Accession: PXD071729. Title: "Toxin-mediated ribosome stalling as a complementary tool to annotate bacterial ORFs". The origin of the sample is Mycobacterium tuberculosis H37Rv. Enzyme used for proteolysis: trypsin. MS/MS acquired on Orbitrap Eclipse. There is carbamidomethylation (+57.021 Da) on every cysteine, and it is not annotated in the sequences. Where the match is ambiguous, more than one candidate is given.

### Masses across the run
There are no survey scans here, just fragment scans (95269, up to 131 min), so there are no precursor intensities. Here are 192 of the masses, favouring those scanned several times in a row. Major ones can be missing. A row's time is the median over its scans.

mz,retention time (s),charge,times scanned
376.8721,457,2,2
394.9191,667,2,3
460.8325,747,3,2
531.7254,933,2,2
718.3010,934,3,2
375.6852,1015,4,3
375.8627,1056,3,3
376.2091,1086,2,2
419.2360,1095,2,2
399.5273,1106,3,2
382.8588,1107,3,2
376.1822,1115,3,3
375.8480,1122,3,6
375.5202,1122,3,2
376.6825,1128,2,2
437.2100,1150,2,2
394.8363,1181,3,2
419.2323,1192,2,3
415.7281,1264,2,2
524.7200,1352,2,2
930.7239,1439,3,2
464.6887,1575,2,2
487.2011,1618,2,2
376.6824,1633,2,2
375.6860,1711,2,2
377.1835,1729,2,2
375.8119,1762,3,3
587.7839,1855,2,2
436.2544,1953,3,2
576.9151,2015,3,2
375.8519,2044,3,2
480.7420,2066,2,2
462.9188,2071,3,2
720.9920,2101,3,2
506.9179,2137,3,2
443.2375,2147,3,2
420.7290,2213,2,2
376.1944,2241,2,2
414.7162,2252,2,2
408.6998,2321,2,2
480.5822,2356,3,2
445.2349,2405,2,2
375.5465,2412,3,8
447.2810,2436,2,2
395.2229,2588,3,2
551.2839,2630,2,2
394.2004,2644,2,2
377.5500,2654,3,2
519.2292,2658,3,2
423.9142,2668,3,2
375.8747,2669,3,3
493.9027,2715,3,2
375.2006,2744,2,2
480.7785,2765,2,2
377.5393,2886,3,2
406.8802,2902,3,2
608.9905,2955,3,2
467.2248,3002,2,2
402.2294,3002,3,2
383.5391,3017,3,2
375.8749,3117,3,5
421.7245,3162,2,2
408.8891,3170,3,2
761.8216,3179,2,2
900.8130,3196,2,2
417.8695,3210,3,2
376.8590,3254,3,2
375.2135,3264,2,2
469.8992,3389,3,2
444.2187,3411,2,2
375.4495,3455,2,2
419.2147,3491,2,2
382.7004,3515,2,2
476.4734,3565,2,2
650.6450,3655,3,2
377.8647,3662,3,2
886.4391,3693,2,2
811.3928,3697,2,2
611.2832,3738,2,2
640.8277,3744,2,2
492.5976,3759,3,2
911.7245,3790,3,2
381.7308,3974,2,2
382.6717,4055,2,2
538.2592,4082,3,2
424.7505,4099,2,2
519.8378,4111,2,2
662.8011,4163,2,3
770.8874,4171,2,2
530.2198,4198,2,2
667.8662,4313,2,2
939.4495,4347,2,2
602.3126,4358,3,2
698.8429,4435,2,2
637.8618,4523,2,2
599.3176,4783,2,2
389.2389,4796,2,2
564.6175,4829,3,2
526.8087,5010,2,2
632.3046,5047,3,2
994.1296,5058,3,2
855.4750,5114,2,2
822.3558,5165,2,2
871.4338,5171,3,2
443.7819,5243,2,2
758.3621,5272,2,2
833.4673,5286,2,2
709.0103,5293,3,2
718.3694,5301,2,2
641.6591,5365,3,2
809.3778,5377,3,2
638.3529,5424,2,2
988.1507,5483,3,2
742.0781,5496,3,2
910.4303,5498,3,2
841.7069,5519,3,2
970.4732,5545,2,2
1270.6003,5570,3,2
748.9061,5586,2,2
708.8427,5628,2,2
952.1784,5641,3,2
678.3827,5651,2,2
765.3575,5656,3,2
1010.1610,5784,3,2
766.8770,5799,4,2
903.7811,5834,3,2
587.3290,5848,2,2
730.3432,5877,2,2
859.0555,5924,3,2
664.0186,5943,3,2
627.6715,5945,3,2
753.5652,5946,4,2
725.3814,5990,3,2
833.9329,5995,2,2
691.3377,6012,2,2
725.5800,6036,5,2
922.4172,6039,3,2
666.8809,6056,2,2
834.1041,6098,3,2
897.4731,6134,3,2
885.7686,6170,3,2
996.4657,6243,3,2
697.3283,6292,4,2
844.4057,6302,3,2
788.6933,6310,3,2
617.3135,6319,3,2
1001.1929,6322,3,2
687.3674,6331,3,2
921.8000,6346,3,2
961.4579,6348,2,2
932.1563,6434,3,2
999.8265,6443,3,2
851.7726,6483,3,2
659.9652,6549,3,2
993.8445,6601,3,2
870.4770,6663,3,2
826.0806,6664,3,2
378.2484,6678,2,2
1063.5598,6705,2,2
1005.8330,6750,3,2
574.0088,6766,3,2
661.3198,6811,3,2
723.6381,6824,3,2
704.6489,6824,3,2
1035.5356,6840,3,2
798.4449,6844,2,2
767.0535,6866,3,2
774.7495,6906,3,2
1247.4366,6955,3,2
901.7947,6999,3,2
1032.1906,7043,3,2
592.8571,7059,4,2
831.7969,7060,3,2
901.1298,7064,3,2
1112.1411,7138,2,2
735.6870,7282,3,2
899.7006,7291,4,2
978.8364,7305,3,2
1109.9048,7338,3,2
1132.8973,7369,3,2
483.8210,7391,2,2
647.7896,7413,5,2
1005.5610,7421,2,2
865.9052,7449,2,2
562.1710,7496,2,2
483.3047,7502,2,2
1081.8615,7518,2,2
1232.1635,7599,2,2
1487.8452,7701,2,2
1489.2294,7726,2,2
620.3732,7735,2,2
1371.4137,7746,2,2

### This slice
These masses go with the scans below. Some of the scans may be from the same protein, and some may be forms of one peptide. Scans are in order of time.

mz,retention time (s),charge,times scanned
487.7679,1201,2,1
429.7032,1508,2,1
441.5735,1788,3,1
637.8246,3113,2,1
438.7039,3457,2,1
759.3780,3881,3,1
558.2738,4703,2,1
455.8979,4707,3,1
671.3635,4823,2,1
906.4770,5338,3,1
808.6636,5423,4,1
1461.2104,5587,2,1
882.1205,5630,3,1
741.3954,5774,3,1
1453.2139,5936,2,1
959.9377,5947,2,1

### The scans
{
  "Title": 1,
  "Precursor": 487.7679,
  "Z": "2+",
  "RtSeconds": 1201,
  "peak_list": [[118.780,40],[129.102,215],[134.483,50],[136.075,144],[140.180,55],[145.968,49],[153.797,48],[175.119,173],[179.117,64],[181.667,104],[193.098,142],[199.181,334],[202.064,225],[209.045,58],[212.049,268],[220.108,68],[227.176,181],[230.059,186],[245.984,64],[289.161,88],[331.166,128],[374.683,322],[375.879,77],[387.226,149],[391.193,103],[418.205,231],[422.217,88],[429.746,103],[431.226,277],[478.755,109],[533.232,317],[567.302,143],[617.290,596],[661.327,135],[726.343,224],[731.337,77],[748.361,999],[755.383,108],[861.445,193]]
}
Peptide: ILSKDEGGR
Probability: 0.99
Annotation: 748.361 is y7 | 199.181 is a2 | 374.683 is y7 2+ | 533.232 is y5 | 431.226 is y8 2+ | 418.205 is y4 | 861.445 is y8 | 227.176 is b2 | 175.119 is y1 | 661.327 is y6 | 331.166 is y6 2+ | 422.217 is y8-H2O 2+ | 289.161 is y3 | 731.337 is y7-NH3

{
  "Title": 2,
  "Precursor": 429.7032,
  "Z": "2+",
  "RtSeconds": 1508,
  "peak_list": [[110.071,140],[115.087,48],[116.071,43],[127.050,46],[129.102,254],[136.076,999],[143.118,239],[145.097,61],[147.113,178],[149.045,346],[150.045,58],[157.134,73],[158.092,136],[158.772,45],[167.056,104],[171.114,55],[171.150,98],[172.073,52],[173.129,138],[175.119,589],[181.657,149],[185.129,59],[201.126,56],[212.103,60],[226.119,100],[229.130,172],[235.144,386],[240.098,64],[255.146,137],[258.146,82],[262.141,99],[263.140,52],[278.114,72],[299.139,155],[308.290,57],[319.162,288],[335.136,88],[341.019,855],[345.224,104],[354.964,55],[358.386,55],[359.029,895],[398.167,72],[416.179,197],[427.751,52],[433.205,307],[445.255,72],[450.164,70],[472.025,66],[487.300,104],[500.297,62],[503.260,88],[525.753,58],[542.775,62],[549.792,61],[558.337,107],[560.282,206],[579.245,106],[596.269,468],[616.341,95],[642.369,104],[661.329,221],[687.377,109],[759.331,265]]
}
Peptide: VYYNGDK
Probability: 0.99
Annotation: 136.076 is immonium Y | 596.269 is y5 | 235.144 is a2 | 433.205 is y4 | 319.162 is y3 | 759.331 is y6 | 129.102 is y1-H2O | 416.179 is y4-NH3 | 147.113 is y1 | 262.141 is y2 | 335.136 is int YNG | 450.164 is int YNGD | 263.140 is b2

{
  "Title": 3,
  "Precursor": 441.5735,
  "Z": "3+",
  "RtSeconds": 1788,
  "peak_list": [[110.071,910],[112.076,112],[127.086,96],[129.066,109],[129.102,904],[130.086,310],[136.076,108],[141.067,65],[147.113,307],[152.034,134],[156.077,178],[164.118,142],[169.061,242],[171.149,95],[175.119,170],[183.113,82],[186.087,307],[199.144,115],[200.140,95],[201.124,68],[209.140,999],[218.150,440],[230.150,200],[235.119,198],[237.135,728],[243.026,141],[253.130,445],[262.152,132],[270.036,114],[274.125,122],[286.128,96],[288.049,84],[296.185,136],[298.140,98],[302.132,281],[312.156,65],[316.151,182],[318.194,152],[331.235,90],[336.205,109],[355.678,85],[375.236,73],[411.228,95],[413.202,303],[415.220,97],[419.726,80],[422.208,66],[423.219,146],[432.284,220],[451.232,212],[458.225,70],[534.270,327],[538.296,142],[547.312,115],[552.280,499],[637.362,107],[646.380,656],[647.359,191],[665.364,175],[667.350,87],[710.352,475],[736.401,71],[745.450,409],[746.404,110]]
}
Peptide: GQVVTKPGTTTPH
Probability: 0.70
Annotation: 110.071 is immonium H | 710.352 is y7 | 253.130 is y2 | 186.087 is b2 | 169.061 is b2-NH3 | 235.119 is y2-H2O | 156.077 is y1 | 355.678 is y7 2+ | 419.726 is y8 2+

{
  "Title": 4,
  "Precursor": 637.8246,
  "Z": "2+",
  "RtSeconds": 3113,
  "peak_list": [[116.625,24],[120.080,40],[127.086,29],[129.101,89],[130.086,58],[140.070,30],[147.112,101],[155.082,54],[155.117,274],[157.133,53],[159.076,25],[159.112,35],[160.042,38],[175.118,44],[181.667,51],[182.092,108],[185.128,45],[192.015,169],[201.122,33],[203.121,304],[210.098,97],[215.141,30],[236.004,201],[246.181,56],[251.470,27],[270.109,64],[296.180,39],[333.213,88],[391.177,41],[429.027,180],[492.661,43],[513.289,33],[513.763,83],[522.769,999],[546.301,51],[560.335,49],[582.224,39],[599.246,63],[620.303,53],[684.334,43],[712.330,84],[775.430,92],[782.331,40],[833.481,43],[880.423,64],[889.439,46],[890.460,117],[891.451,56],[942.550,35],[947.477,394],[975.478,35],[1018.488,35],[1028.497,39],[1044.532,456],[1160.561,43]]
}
Peptide: VMPGDNTNISVK
Probability: 0.99
Annotation: 522.769 is y10 2+ | 1044.532 is y10 | 947.477 is y9 | 203.121 is a2 | 890.460 is y8 | 147.112 is y1 | 775.430 is y7 | 129.101 is y1-H2O | 333.213 is y3 | 513.763 is y10-H2O 2+ | 270.109 is int PGD | 130.086 is y1-NH3 | 246.181 is y2 | 155.082 is int PG | 560.335 is y5 | 201.122 is int IS | 127.086 is int PG-CO

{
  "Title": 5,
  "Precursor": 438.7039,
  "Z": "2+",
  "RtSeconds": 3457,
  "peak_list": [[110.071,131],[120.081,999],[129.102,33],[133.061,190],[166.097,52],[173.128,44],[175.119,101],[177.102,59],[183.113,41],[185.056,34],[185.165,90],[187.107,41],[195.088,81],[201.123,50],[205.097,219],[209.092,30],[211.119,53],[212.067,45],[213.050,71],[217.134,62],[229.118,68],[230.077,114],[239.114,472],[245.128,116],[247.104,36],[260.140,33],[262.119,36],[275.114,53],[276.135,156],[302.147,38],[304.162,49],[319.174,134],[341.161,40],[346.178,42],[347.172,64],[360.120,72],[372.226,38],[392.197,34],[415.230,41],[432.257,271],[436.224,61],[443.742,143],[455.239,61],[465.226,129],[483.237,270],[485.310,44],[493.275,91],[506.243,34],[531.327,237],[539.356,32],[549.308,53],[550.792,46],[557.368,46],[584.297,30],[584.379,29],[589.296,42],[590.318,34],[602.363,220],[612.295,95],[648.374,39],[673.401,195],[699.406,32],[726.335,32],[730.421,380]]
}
Peptide: HTPFFNN
Probability: 0.90
Annotation: 120.081 is immonium F | 239.114 is b2 | 483.237 is b4 | 133.061 is y1 | 110.071 is immonium H | 465.226 is b4-H2O | 230.077 is y2-NH3 | 612.295 is b5-H2O | 455.239 is a4 | 211.119 is a2 | 346.178 is int TPF | 247.104 is y2 | 392.197 is int PFF | 506.243 is int PFFN | 726.335 is b6-H2O

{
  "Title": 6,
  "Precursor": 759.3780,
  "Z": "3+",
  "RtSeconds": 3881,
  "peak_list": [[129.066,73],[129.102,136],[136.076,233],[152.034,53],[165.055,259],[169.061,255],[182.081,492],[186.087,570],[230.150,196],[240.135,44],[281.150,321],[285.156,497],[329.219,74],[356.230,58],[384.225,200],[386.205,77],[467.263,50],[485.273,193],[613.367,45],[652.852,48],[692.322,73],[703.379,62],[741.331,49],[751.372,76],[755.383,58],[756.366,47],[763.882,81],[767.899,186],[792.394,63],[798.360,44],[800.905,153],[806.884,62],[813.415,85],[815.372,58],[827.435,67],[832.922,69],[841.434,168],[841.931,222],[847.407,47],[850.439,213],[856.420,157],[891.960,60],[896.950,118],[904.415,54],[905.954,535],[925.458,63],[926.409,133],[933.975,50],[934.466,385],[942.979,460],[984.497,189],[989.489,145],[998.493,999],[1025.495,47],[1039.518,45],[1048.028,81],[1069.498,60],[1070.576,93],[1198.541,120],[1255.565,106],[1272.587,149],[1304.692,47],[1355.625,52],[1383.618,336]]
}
Peptide: GQVVTKPGTTTPHTEFEGQVY
Probability: 0.99
Annotation: 998.493 is b19 2+ | 186.087 is b2 | 905.954 is b17 2+ | 285.156 is b3 | 182.081 is y1 | 934.466 is b18 2+ | 281.150 is y2 | 169.061 is b2-NH3 | 136.076 is immonium Y | 841.931 is b16 2+ M+1 | 384.225 is b4 | 230.150 is int TK | 485.273 is b5 | 767.899 is b15 2+ | 841.434 is b16 2+ | 989.489 is b19-H2O 2+ | 896.950 is b17-H2O 2+ | 1048.028 is b20 2+ | 329.219 is int VTK | 832.922 is b16-NH3 2+ | 925.458 is b18-H2O 2+ | 703.379 is b14 2+ | 356.230 is a4 | 467.263 is b5-H2O | 652.852 is b13 2+ | 1304.692 is b13 | 1039.518 is b20-NH3 2+ | 613.367 is b6

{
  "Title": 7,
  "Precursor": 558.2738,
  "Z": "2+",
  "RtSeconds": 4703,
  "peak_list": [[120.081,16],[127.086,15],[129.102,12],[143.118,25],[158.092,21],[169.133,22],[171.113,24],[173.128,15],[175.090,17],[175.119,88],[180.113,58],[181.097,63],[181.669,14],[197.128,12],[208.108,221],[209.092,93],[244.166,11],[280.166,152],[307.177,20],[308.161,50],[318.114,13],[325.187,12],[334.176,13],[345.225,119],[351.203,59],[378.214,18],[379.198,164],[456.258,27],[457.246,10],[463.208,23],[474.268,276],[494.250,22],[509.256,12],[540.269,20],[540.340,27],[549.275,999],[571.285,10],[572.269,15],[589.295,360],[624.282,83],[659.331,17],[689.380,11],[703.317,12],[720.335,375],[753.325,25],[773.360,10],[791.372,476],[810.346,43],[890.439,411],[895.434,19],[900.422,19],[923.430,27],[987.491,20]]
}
Peptide: QPVAMDEGLR
Probability: 0.90
Annotation: 549.275 is prec-H2O 2+ | 791.372 is y7 | 890.439 is y8 | 720.335 is y6 | 589.295 is y5 | 474.268 is y4 | 208.108 is b2-H2O | 379.198 is b4-NH3 | 345.225 is y3 | 209.092 is b2-NH3 | 175.119 is y1 | 624.282 is b6-H2O | 308.161 is b3-NH3 | 810.346 is b8-H2O | 456.258 is y4-H2O | 923.430 is b9-H2O | 753.325 is b7-H2O | 143.118 is int VA-CO | 171.113 is int VA | 169.133 is int PV-CO | 494.250 is y9 2+ | 158.092 is y1-NH3 | 307.177 is b3-H2O | 987.491 is y9 | 378.214 is b4-H2O | 572.269 is y5-NH3 | 318.114 is int AMD | 325.187 is b3 | 509.256 is b5-H2O | 197.128 is int PV | 773.360 is y7-H2O | 571.285 is y5-H2O

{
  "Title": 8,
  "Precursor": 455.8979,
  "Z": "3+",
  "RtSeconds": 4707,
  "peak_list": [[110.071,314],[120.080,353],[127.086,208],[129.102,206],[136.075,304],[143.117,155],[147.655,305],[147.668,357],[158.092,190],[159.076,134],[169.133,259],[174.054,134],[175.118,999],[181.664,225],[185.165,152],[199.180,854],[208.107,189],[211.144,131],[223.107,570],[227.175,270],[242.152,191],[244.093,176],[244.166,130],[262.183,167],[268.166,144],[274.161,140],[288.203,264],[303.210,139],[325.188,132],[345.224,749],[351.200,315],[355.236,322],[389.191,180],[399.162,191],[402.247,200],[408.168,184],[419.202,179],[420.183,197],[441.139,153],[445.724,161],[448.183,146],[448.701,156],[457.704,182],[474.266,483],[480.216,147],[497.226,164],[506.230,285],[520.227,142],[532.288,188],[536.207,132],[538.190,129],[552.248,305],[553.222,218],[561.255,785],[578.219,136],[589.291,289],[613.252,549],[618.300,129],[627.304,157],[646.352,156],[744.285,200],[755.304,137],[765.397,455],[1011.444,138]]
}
Against scan 7, the neutral mass is about 250.14 Da heavier. Shared peaks include scan 7's y1, y3 and y4.
Peptide: LIQPVAMDEGLR with an aluminium ion in place of three protons (+23.958 Da); the site is not settled
Probability: 0.90
Annotation: 175.118 is y1 | 199.180 is a2 | 561.255 is y10-H2O 2+ | 345.224 is y3 | 613.252 is y5 | 474.266 is y4 | 355.236 is b3 | 506.230 is y9 2+ | 227.175 is b2 | 288.203 is y2 | 744.285 is y6 | 242.152 is int IQ | 399.162 is y7-H2O 2+ | 158.092 is y1-NH3 | 408.168 is y7 2+ | 457.704 is y8 2+ | 497.226 is y9-H2O 2+ | 448.701 is y8-H2O 2+ | 441.139 is int VAMD[+23.9581] | 268.166 is int PVA | 1011.444 is y9 | 325.188 is int QPV | 538.190 is int PVAMD[+23.9581]

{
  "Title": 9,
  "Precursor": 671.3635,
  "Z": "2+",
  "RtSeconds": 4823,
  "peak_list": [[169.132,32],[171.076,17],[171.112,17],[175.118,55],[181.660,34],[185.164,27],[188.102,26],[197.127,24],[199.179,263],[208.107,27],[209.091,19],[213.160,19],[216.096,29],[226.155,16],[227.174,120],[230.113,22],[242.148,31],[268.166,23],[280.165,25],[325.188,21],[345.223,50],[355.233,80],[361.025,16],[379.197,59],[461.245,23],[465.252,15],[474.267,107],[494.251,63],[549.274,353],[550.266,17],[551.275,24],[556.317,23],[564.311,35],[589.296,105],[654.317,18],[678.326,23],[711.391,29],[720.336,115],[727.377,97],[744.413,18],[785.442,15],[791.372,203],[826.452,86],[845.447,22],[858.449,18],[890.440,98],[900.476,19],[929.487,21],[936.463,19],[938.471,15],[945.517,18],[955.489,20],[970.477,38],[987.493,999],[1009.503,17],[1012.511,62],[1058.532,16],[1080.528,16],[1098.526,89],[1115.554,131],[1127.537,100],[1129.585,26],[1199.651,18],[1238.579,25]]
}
Compared with scan 8, the neutral mass is about 23.96 Da lighter. The peaks in common include that scan's b2, b3, y1, y3 and y4. Moved by the same mass, divided by the ion's charge: that scan's y5 to 589.296, y6 to 720.336, y9 to 987.493, y9 2+ to 494.251.
Peptide: LIQPVAMDEGLR
Probability: 0.99
Annotation: 987.493 is y9 | 549.274 is y10-H2O 2+ | 199.179 is a2 | 791.372 is y7 | 1115.554 is y10 | 227.174 is b2 | 720.336 is y6 | 474.267 is y4 | 589.296 is y5 | 890.440 is y8 | 1098.526 is y10-NH3 | 355.233 is b3 | 494.251 is y9 2+ | 175.118 is y1 | 345.223 is y3 | 169.132 is int PV-CO | 242.148 is int IQ | 197.127 is int PV | 268.166 is int PVA | 325.188 is int QPV | 171.112 is int VA
Probable second peptide in the scan: NTDGEVYFELR [z=2] - 216.096 is b2 | 564.311 is y4 | 727.377 is y5 | 826.452 is y6 | 955.489 is y7 | 1012.511 is y8 | 1127.537 is y9

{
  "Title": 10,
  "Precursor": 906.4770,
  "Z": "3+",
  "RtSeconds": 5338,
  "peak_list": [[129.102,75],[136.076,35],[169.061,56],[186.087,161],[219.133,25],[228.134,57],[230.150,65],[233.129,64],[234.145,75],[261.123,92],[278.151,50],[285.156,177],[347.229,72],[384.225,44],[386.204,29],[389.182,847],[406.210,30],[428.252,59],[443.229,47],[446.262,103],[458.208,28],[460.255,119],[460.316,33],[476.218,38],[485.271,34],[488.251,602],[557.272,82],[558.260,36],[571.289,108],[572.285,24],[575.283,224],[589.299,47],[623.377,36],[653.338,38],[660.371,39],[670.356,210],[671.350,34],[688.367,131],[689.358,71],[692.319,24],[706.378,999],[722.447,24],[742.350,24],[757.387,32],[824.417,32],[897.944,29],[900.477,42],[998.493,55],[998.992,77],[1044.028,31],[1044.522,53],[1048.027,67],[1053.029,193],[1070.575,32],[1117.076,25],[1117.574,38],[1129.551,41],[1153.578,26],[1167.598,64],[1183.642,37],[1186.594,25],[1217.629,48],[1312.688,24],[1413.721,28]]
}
Against scan 6, the neutral mass is about 441.30 Da heavier. Recurring here: that scan's b2, b3, b4, b5, b19 2+ and b20 2+. Moved by the same mass: scan 6's y1 to 623.377 (y5 here), y2 to 722.447 (y6 here).
Peptide: GQVVTKPGTTTPHTEFEGQVYILSK
Probability: 0.99
Annotation: 1053.029 is y19 2+ | 285.156 is b3 | 186.087 is b2 | 998.992 is b19 2+ M+1 | 234.145 is y2 | 129.102 is y1-H2O | 347.229 is y3 | 1048.027 is b20 2+ | 1167.598 is y21 2+ | 428.252 is int QVVT | 169.061 is b2-NH3 | 998.493 is b19 2+ | 1044.522 is y19-NH3 2+ | 384.225 is b4 | 900.477 is prec-H2O 3+ | 1129.551 is b21 2+ | 1117.574 is y20 2+ M+1 | 1183.642 is y10 | 623.377 is y5 | 136.076 is immonium Y | 485.271 is b5 | 460.316 is y4 | 1070.575 is b11 | 824.417 is y14 2+ | 1044.028 is y19-H2O 2+ | 1413.721 is y12 | 1117.076 is y20 2+ | 1312.688 is y11 | 722.447 is y6

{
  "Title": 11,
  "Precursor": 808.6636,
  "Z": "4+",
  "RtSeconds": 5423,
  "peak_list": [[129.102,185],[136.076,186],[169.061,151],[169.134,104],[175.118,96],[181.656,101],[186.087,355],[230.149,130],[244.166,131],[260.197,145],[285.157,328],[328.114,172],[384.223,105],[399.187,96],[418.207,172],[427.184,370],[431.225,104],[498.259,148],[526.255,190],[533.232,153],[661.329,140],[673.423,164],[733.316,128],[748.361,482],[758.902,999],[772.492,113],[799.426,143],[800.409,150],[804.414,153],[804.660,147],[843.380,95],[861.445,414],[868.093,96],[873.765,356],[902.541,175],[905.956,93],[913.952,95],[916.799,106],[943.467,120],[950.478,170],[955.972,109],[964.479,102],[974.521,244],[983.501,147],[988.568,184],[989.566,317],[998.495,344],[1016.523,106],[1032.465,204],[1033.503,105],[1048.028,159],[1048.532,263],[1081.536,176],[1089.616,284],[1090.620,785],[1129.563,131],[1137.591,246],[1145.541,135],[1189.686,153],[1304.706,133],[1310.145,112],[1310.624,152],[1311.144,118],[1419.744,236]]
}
Compared with scan 10, the neutral mass is about 514.22 Da heavier. The peaks in common include that scan's b2, b3, b4, b19 2+, b20 2+ and b21 2+. Shifted by that mass, divided by the ion's charge: scan 10's y2 to 748.361 (y7 here), y3 to 861.445 (y8 here), y4 to 974.521 (y9 here), y5 to 1137.591 (y10 here), y14 2+ to 1081.536 (y19 2+ here).
Peptide: GQVVTKPGTTTPHTEFEGQVYILSKDEGGR
Probability: 0.99
Annotation: 758.902 is b15-H2O 2+ | 748.361 is y7 | 861.445 is y8 | 873.765 is y24 3+ | 186.087 is b2 | 998.495 is b19 2+ | 285.157 is b3 | 1048.532 is b20 2+ M+1 | 1137.591 is y10 | 974.521 is y9 | 136.076 is immonium Y | 1081.536 is y19 2+ | 418.207 is y4 | 1048.028 is b20 2+ | 533.232 is y5 | 804.414 is prec-NH3 4+ | 169.061 is b2-NH3 | 804.660 is prec-NH3 4+ M+1 | 661.329 is y6 | 1304.706 is b13 | 1129.563 is b21 2+ | 230.149 is int TK | 1310.145 is y24 2+ | 955.972 is y17-NH3 2+ | 384.223 is b4 | 431.225 is y8 2+ | 964.479 is y17 2+ | 175.118 is y1 | 913.952 is y16 2+ | 905.956 is b17 2+
Probable second peptide in the scan: VPDDVTSEVAASALLK [z=2] - 260.197 is y2 | 427.184 is b4 | 526.255 is b5 | 673.423 is y7 | 772.492 is y8 | 843.380 is b8 | 988.568 is y10 | 1089.616 is y11

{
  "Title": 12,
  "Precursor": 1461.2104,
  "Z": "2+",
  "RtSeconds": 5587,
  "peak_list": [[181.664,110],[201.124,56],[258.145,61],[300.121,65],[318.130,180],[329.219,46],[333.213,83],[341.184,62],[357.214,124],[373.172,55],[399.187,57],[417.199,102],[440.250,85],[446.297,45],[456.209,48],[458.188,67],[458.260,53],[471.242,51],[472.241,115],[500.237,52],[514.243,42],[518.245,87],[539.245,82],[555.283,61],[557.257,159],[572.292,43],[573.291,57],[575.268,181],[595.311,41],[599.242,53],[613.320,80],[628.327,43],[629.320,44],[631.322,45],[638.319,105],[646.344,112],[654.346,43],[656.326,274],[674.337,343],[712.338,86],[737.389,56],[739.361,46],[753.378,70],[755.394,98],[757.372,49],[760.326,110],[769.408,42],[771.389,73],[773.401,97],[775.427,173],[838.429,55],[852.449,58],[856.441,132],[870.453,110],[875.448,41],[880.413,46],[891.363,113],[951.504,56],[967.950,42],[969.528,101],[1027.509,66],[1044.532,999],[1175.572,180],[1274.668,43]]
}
Against scan 4, this peptide measures about 1646.77 Da heavier. Shared peaks include that scan's y3, y7 and y10.
Peptide: TTDVTGVVTLPEGTEM[+15.9949]VMPGDNTNISVK
Probability: 0.90
Annotation: 1044.532 is y10 | 674.337 is b7 | 656.326 is b7-H2O | 575.268 is b6 | 1175.572 is y11 | 318.130 is b3 | 775.427 is y7 | 557.257 is b6-H2O | 856.441 is b9-H2O | 357.214 is int VTGV | 646.344 is a7 | 417.199 is b4 | 969.528 is b10-H2O | 755.394 is b8-H2O | 773.401 is b8 | 518.245 is b5 | 333.213 is y3 | 1027.509 is y10-NH3 | 300.121 is b3-H2O | 258.145 is int VTG | 399.187 is b4-H2O | 201.124 is int VT | 373.172 is int DVTG | 599.242 is int PGDNTN | 500.237 is b5-H2O | 446.297 is y4 | 967.950 is y18 2+

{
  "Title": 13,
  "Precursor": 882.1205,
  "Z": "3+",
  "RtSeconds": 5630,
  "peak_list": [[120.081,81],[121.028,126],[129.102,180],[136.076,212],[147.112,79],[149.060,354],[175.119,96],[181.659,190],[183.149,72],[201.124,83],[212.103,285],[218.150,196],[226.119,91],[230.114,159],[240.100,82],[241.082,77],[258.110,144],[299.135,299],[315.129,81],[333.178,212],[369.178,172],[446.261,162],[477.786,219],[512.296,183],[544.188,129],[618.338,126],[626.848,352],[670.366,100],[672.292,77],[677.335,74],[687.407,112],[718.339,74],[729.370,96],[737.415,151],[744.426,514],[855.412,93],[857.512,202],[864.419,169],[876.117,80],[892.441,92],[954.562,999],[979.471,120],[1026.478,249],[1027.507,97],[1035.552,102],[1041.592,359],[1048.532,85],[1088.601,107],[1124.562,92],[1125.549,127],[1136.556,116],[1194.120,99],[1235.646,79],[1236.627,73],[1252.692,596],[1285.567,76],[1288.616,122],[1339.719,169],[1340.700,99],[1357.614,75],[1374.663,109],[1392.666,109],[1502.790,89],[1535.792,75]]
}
Peptide: QEGVSDGKLEVYSPNSPLGGALIDAK
Probability: 0.99
Annotation: 954.562 is y10 | 1252.692 is y13 | 744.426 is y8 | 1041.592 is y11 | 626.848 is y13 2+ | 299.135 is int SPN | 212.103 is int PN | 1026.478 is b10-NH3 | 477.786 is y10 2+ | 136.076 is immonium Y | 333.178 is y3 | 857.512 is y9 | 218.150 is y2 | 512.296 is y11-H2O 2+ | 129.102 is y1-H2O | 1339.719 is y14 | 446.261 is y4 | 230.114 is a2 | 258.110 is b2 | 1125.549 is b11-NH3 | 618.338 is y13-NH3 2+ | 1288.616 is b12-NH3 | 979.471 is b19 2+ | 687.407 is y7 | 1374.663 is b13-H2O | 1392.666 is b13 | 670.366 is y14 2+ | 1194.120 is y24 2+ | 1124.562 is b11-H2O | 1502.790 is y15 | 201.124 is y2-NH3 | 240.100 is b2-H2O | 315.129 is b3 | 876.117 is prec-H2O 3+ | 147.112 is y1 | 1235.646 is y13-NH3 | 241.082 is b2-NH3

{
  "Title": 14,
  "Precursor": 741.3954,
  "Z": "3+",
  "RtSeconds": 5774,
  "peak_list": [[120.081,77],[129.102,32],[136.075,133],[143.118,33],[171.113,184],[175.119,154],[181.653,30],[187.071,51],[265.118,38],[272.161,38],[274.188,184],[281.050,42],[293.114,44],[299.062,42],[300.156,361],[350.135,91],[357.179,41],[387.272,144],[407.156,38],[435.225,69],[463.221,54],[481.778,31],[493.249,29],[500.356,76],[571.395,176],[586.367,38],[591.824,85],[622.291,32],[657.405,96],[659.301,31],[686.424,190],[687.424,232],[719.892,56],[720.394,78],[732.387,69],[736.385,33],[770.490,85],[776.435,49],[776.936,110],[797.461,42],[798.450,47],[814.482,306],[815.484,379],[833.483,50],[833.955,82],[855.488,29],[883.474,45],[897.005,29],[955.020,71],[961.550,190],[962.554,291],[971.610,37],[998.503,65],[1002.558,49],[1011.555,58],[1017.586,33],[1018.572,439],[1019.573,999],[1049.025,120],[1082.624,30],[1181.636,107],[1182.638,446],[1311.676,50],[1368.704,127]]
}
Peptide: AELDQLIAN[+0.9840]RPVIAAEINDR
Probability: 0.30
Annotation: 175.119 is y1 | 1368.704 is y12 | 776.936 is y14 2+ | 720.394 is y13 2+ | 955.020 is y17 2+ | 1011.555 is y18 2+ | 833.483 is y15 2+ | 1002.558 is y18-H2O 2+ | 883.474 is y8-H2O

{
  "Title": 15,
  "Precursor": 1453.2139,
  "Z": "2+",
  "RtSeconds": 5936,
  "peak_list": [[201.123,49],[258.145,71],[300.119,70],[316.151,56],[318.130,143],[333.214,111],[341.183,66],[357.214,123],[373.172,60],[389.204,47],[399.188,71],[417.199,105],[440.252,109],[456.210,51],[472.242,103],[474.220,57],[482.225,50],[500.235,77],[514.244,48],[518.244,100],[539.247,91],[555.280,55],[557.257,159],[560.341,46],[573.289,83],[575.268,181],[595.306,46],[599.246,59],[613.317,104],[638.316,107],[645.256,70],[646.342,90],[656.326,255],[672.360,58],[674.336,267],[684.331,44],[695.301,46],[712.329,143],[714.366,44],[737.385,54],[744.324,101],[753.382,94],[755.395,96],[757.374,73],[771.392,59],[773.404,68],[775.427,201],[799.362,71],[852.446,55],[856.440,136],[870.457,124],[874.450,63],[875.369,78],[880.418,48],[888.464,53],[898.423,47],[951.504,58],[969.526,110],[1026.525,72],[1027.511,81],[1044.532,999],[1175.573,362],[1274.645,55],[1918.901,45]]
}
Against scan 12, the neutral mass is about 15.99 Da lighter. Shared peaks include that scan's b5, b6, b7, b8, y3, y7, y10 and y11.
Peptide: TTDVTGVVTLPEGTEMVMPGDNTNISVK
Probability: 0.99
Annotation: 1044.532 is y10 | 1175.573 is y11 | 674.336 is b7 | 656.326 is b7-H2O | 775.427 is y7 | 575.268 is b6 | 557.257 is b6-H2O | 318.130 is b3 | 856.440 is b9-H2O | 357.214 is int VTGV | 333.214 is y3 | 969.526 is b10-H2O | 417.199 is b4 | 518.244 is b5 | 755.395 is b8-H2O | 646.342 is a7 | 1027.511 is y10-NH3 | 500.235 is b5-H2O | 1026.525 is y10-H2O | 258.145 is int VTG | 399.188 is b4-H2O | 300.119 is b3-H2O | 645.256 is int PEGTEM | 773.404 is b8 | 874.450 is b9 | 373.172 is int DVTG | 599.246 is int PGDNTN | 316.151 is int TDV | 1274.645 is y12 | 201.123 is int VT | 389.204 is a4 | 560.341 is y5 | 1918.901 is y18

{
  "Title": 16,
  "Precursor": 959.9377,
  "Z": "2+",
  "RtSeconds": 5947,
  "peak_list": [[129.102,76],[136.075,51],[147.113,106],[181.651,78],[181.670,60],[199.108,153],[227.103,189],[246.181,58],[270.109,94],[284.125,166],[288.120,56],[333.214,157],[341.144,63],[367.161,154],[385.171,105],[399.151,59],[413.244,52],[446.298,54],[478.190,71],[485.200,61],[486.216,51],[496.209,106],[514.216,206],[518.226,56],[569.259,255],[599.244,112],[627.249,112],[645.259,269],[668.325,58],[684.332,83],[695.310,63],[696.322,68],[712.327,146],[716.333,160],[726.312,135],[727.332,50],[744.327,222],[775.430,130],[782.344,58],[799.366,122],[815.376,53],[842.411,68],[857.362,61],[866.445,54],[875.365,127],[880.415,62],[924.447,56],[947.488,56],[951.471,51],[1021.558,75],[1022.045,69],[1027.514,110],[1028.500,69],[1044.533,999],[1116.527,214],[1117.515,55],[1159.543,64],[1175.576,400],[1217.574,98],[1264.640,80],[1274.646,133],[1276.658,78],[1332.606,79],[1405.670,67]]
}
Against scan 4, the neutral mass is about 644.23 Da heavier. Recurring here: scan 4's y1, y2, y3, y7, y9 and y10.
Peptide: PEGTEMVMPGDNTNISVK
Probability: 0.90
Annotation: 1044.533 is y10 | 1175.576 is y11 | 645.259 is b6 | 744.327 is b7 | 514.216 is b5 | 227.103 is b2 | 284.125 is b3 | 716.333 is a7 | 333.214 is y3 | 367.161 is b4-H2O | 199.108 is a2 | 726.312 is b7-H2O | 1274.646 is y12 | 775.430 is y7 | 875.365 is b8 | 599.244 is int PGDNTN | 627.249 is b6-H2O | 1027.514 is y10-NH3 | 496.209 is b5-H2O | 147.113 is y1 | 385.171 is b4 | 270.109 is int PGD | 129.102 is y1-H2O | 485.200 is int PGDNT | 857.362 is b8-H2O | 246.181 is y2 | 947.488 is y9 | 288.120 is int EGT | 446.298 is y4

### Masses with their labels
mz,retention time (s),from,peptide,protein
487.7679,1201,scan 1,ILSKDEGGR,tuf
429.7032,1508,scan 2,VYYNGDK,greA
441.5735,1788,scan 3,GQVVTKPGTTTPH (uncertain),"tuf, if the peptide is right"
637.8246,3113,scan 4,VMPGDNTNISVK,tuf
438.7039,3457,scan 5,HTPFFNN,tuf
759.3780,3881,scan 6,GQVVTKPGTTTPHTEFEGQVY,tuf
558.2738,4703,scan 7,QPVAMDEGLR,tuf
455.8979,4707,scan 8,LIQPVAMDEGLR + an aluminium ion in place of three protons (+23.958 Da) (site open),tuf
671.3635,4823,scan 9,LIQPVAMDEGLR,tuf
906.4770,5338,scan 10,GQVVTKPGTTTPHTEFEGQVYILSK,tuf
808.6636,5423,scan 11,GQVVTKPGTTTPHTEFEGQVYILSKDEGGR,tuf
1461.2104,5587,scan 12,TTDVTGVVTLPEGTEM[+15.9949]VMPGDNTNISVK,tuf
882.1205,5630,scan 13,QEGVSDGKLEVYSPNSPLGGALIDAK,greA
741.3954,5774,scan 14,AELDQLIAN[+0.9840]RPVIAAEINDR (only a guess),"greA, if the peptide is right"
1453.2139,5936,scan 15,TTDVTGVVTLPEGTEMVMPGDNTNISVK,tuf
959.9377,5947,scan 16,PEGTEMVMPGDNTNISVK,tuf

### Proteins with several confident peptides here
- Scans 1, 4, 5, 6, 7, 8, 9, 10, 11, 12, 15 and 16: 10 peptides of Elongation factor Tu (tuf, P9WNN1). These scans cover residues 292-328 and 337-376 of its 396 residues. Scan 3 may belong here too.
- Scans 2 and 13: 2 peptides of Transcription elongation factor GreA (greA, P9WMT9). These scans cover residues 94-100 and 112-137 of its 164 residues. Scan 14 may belong here too.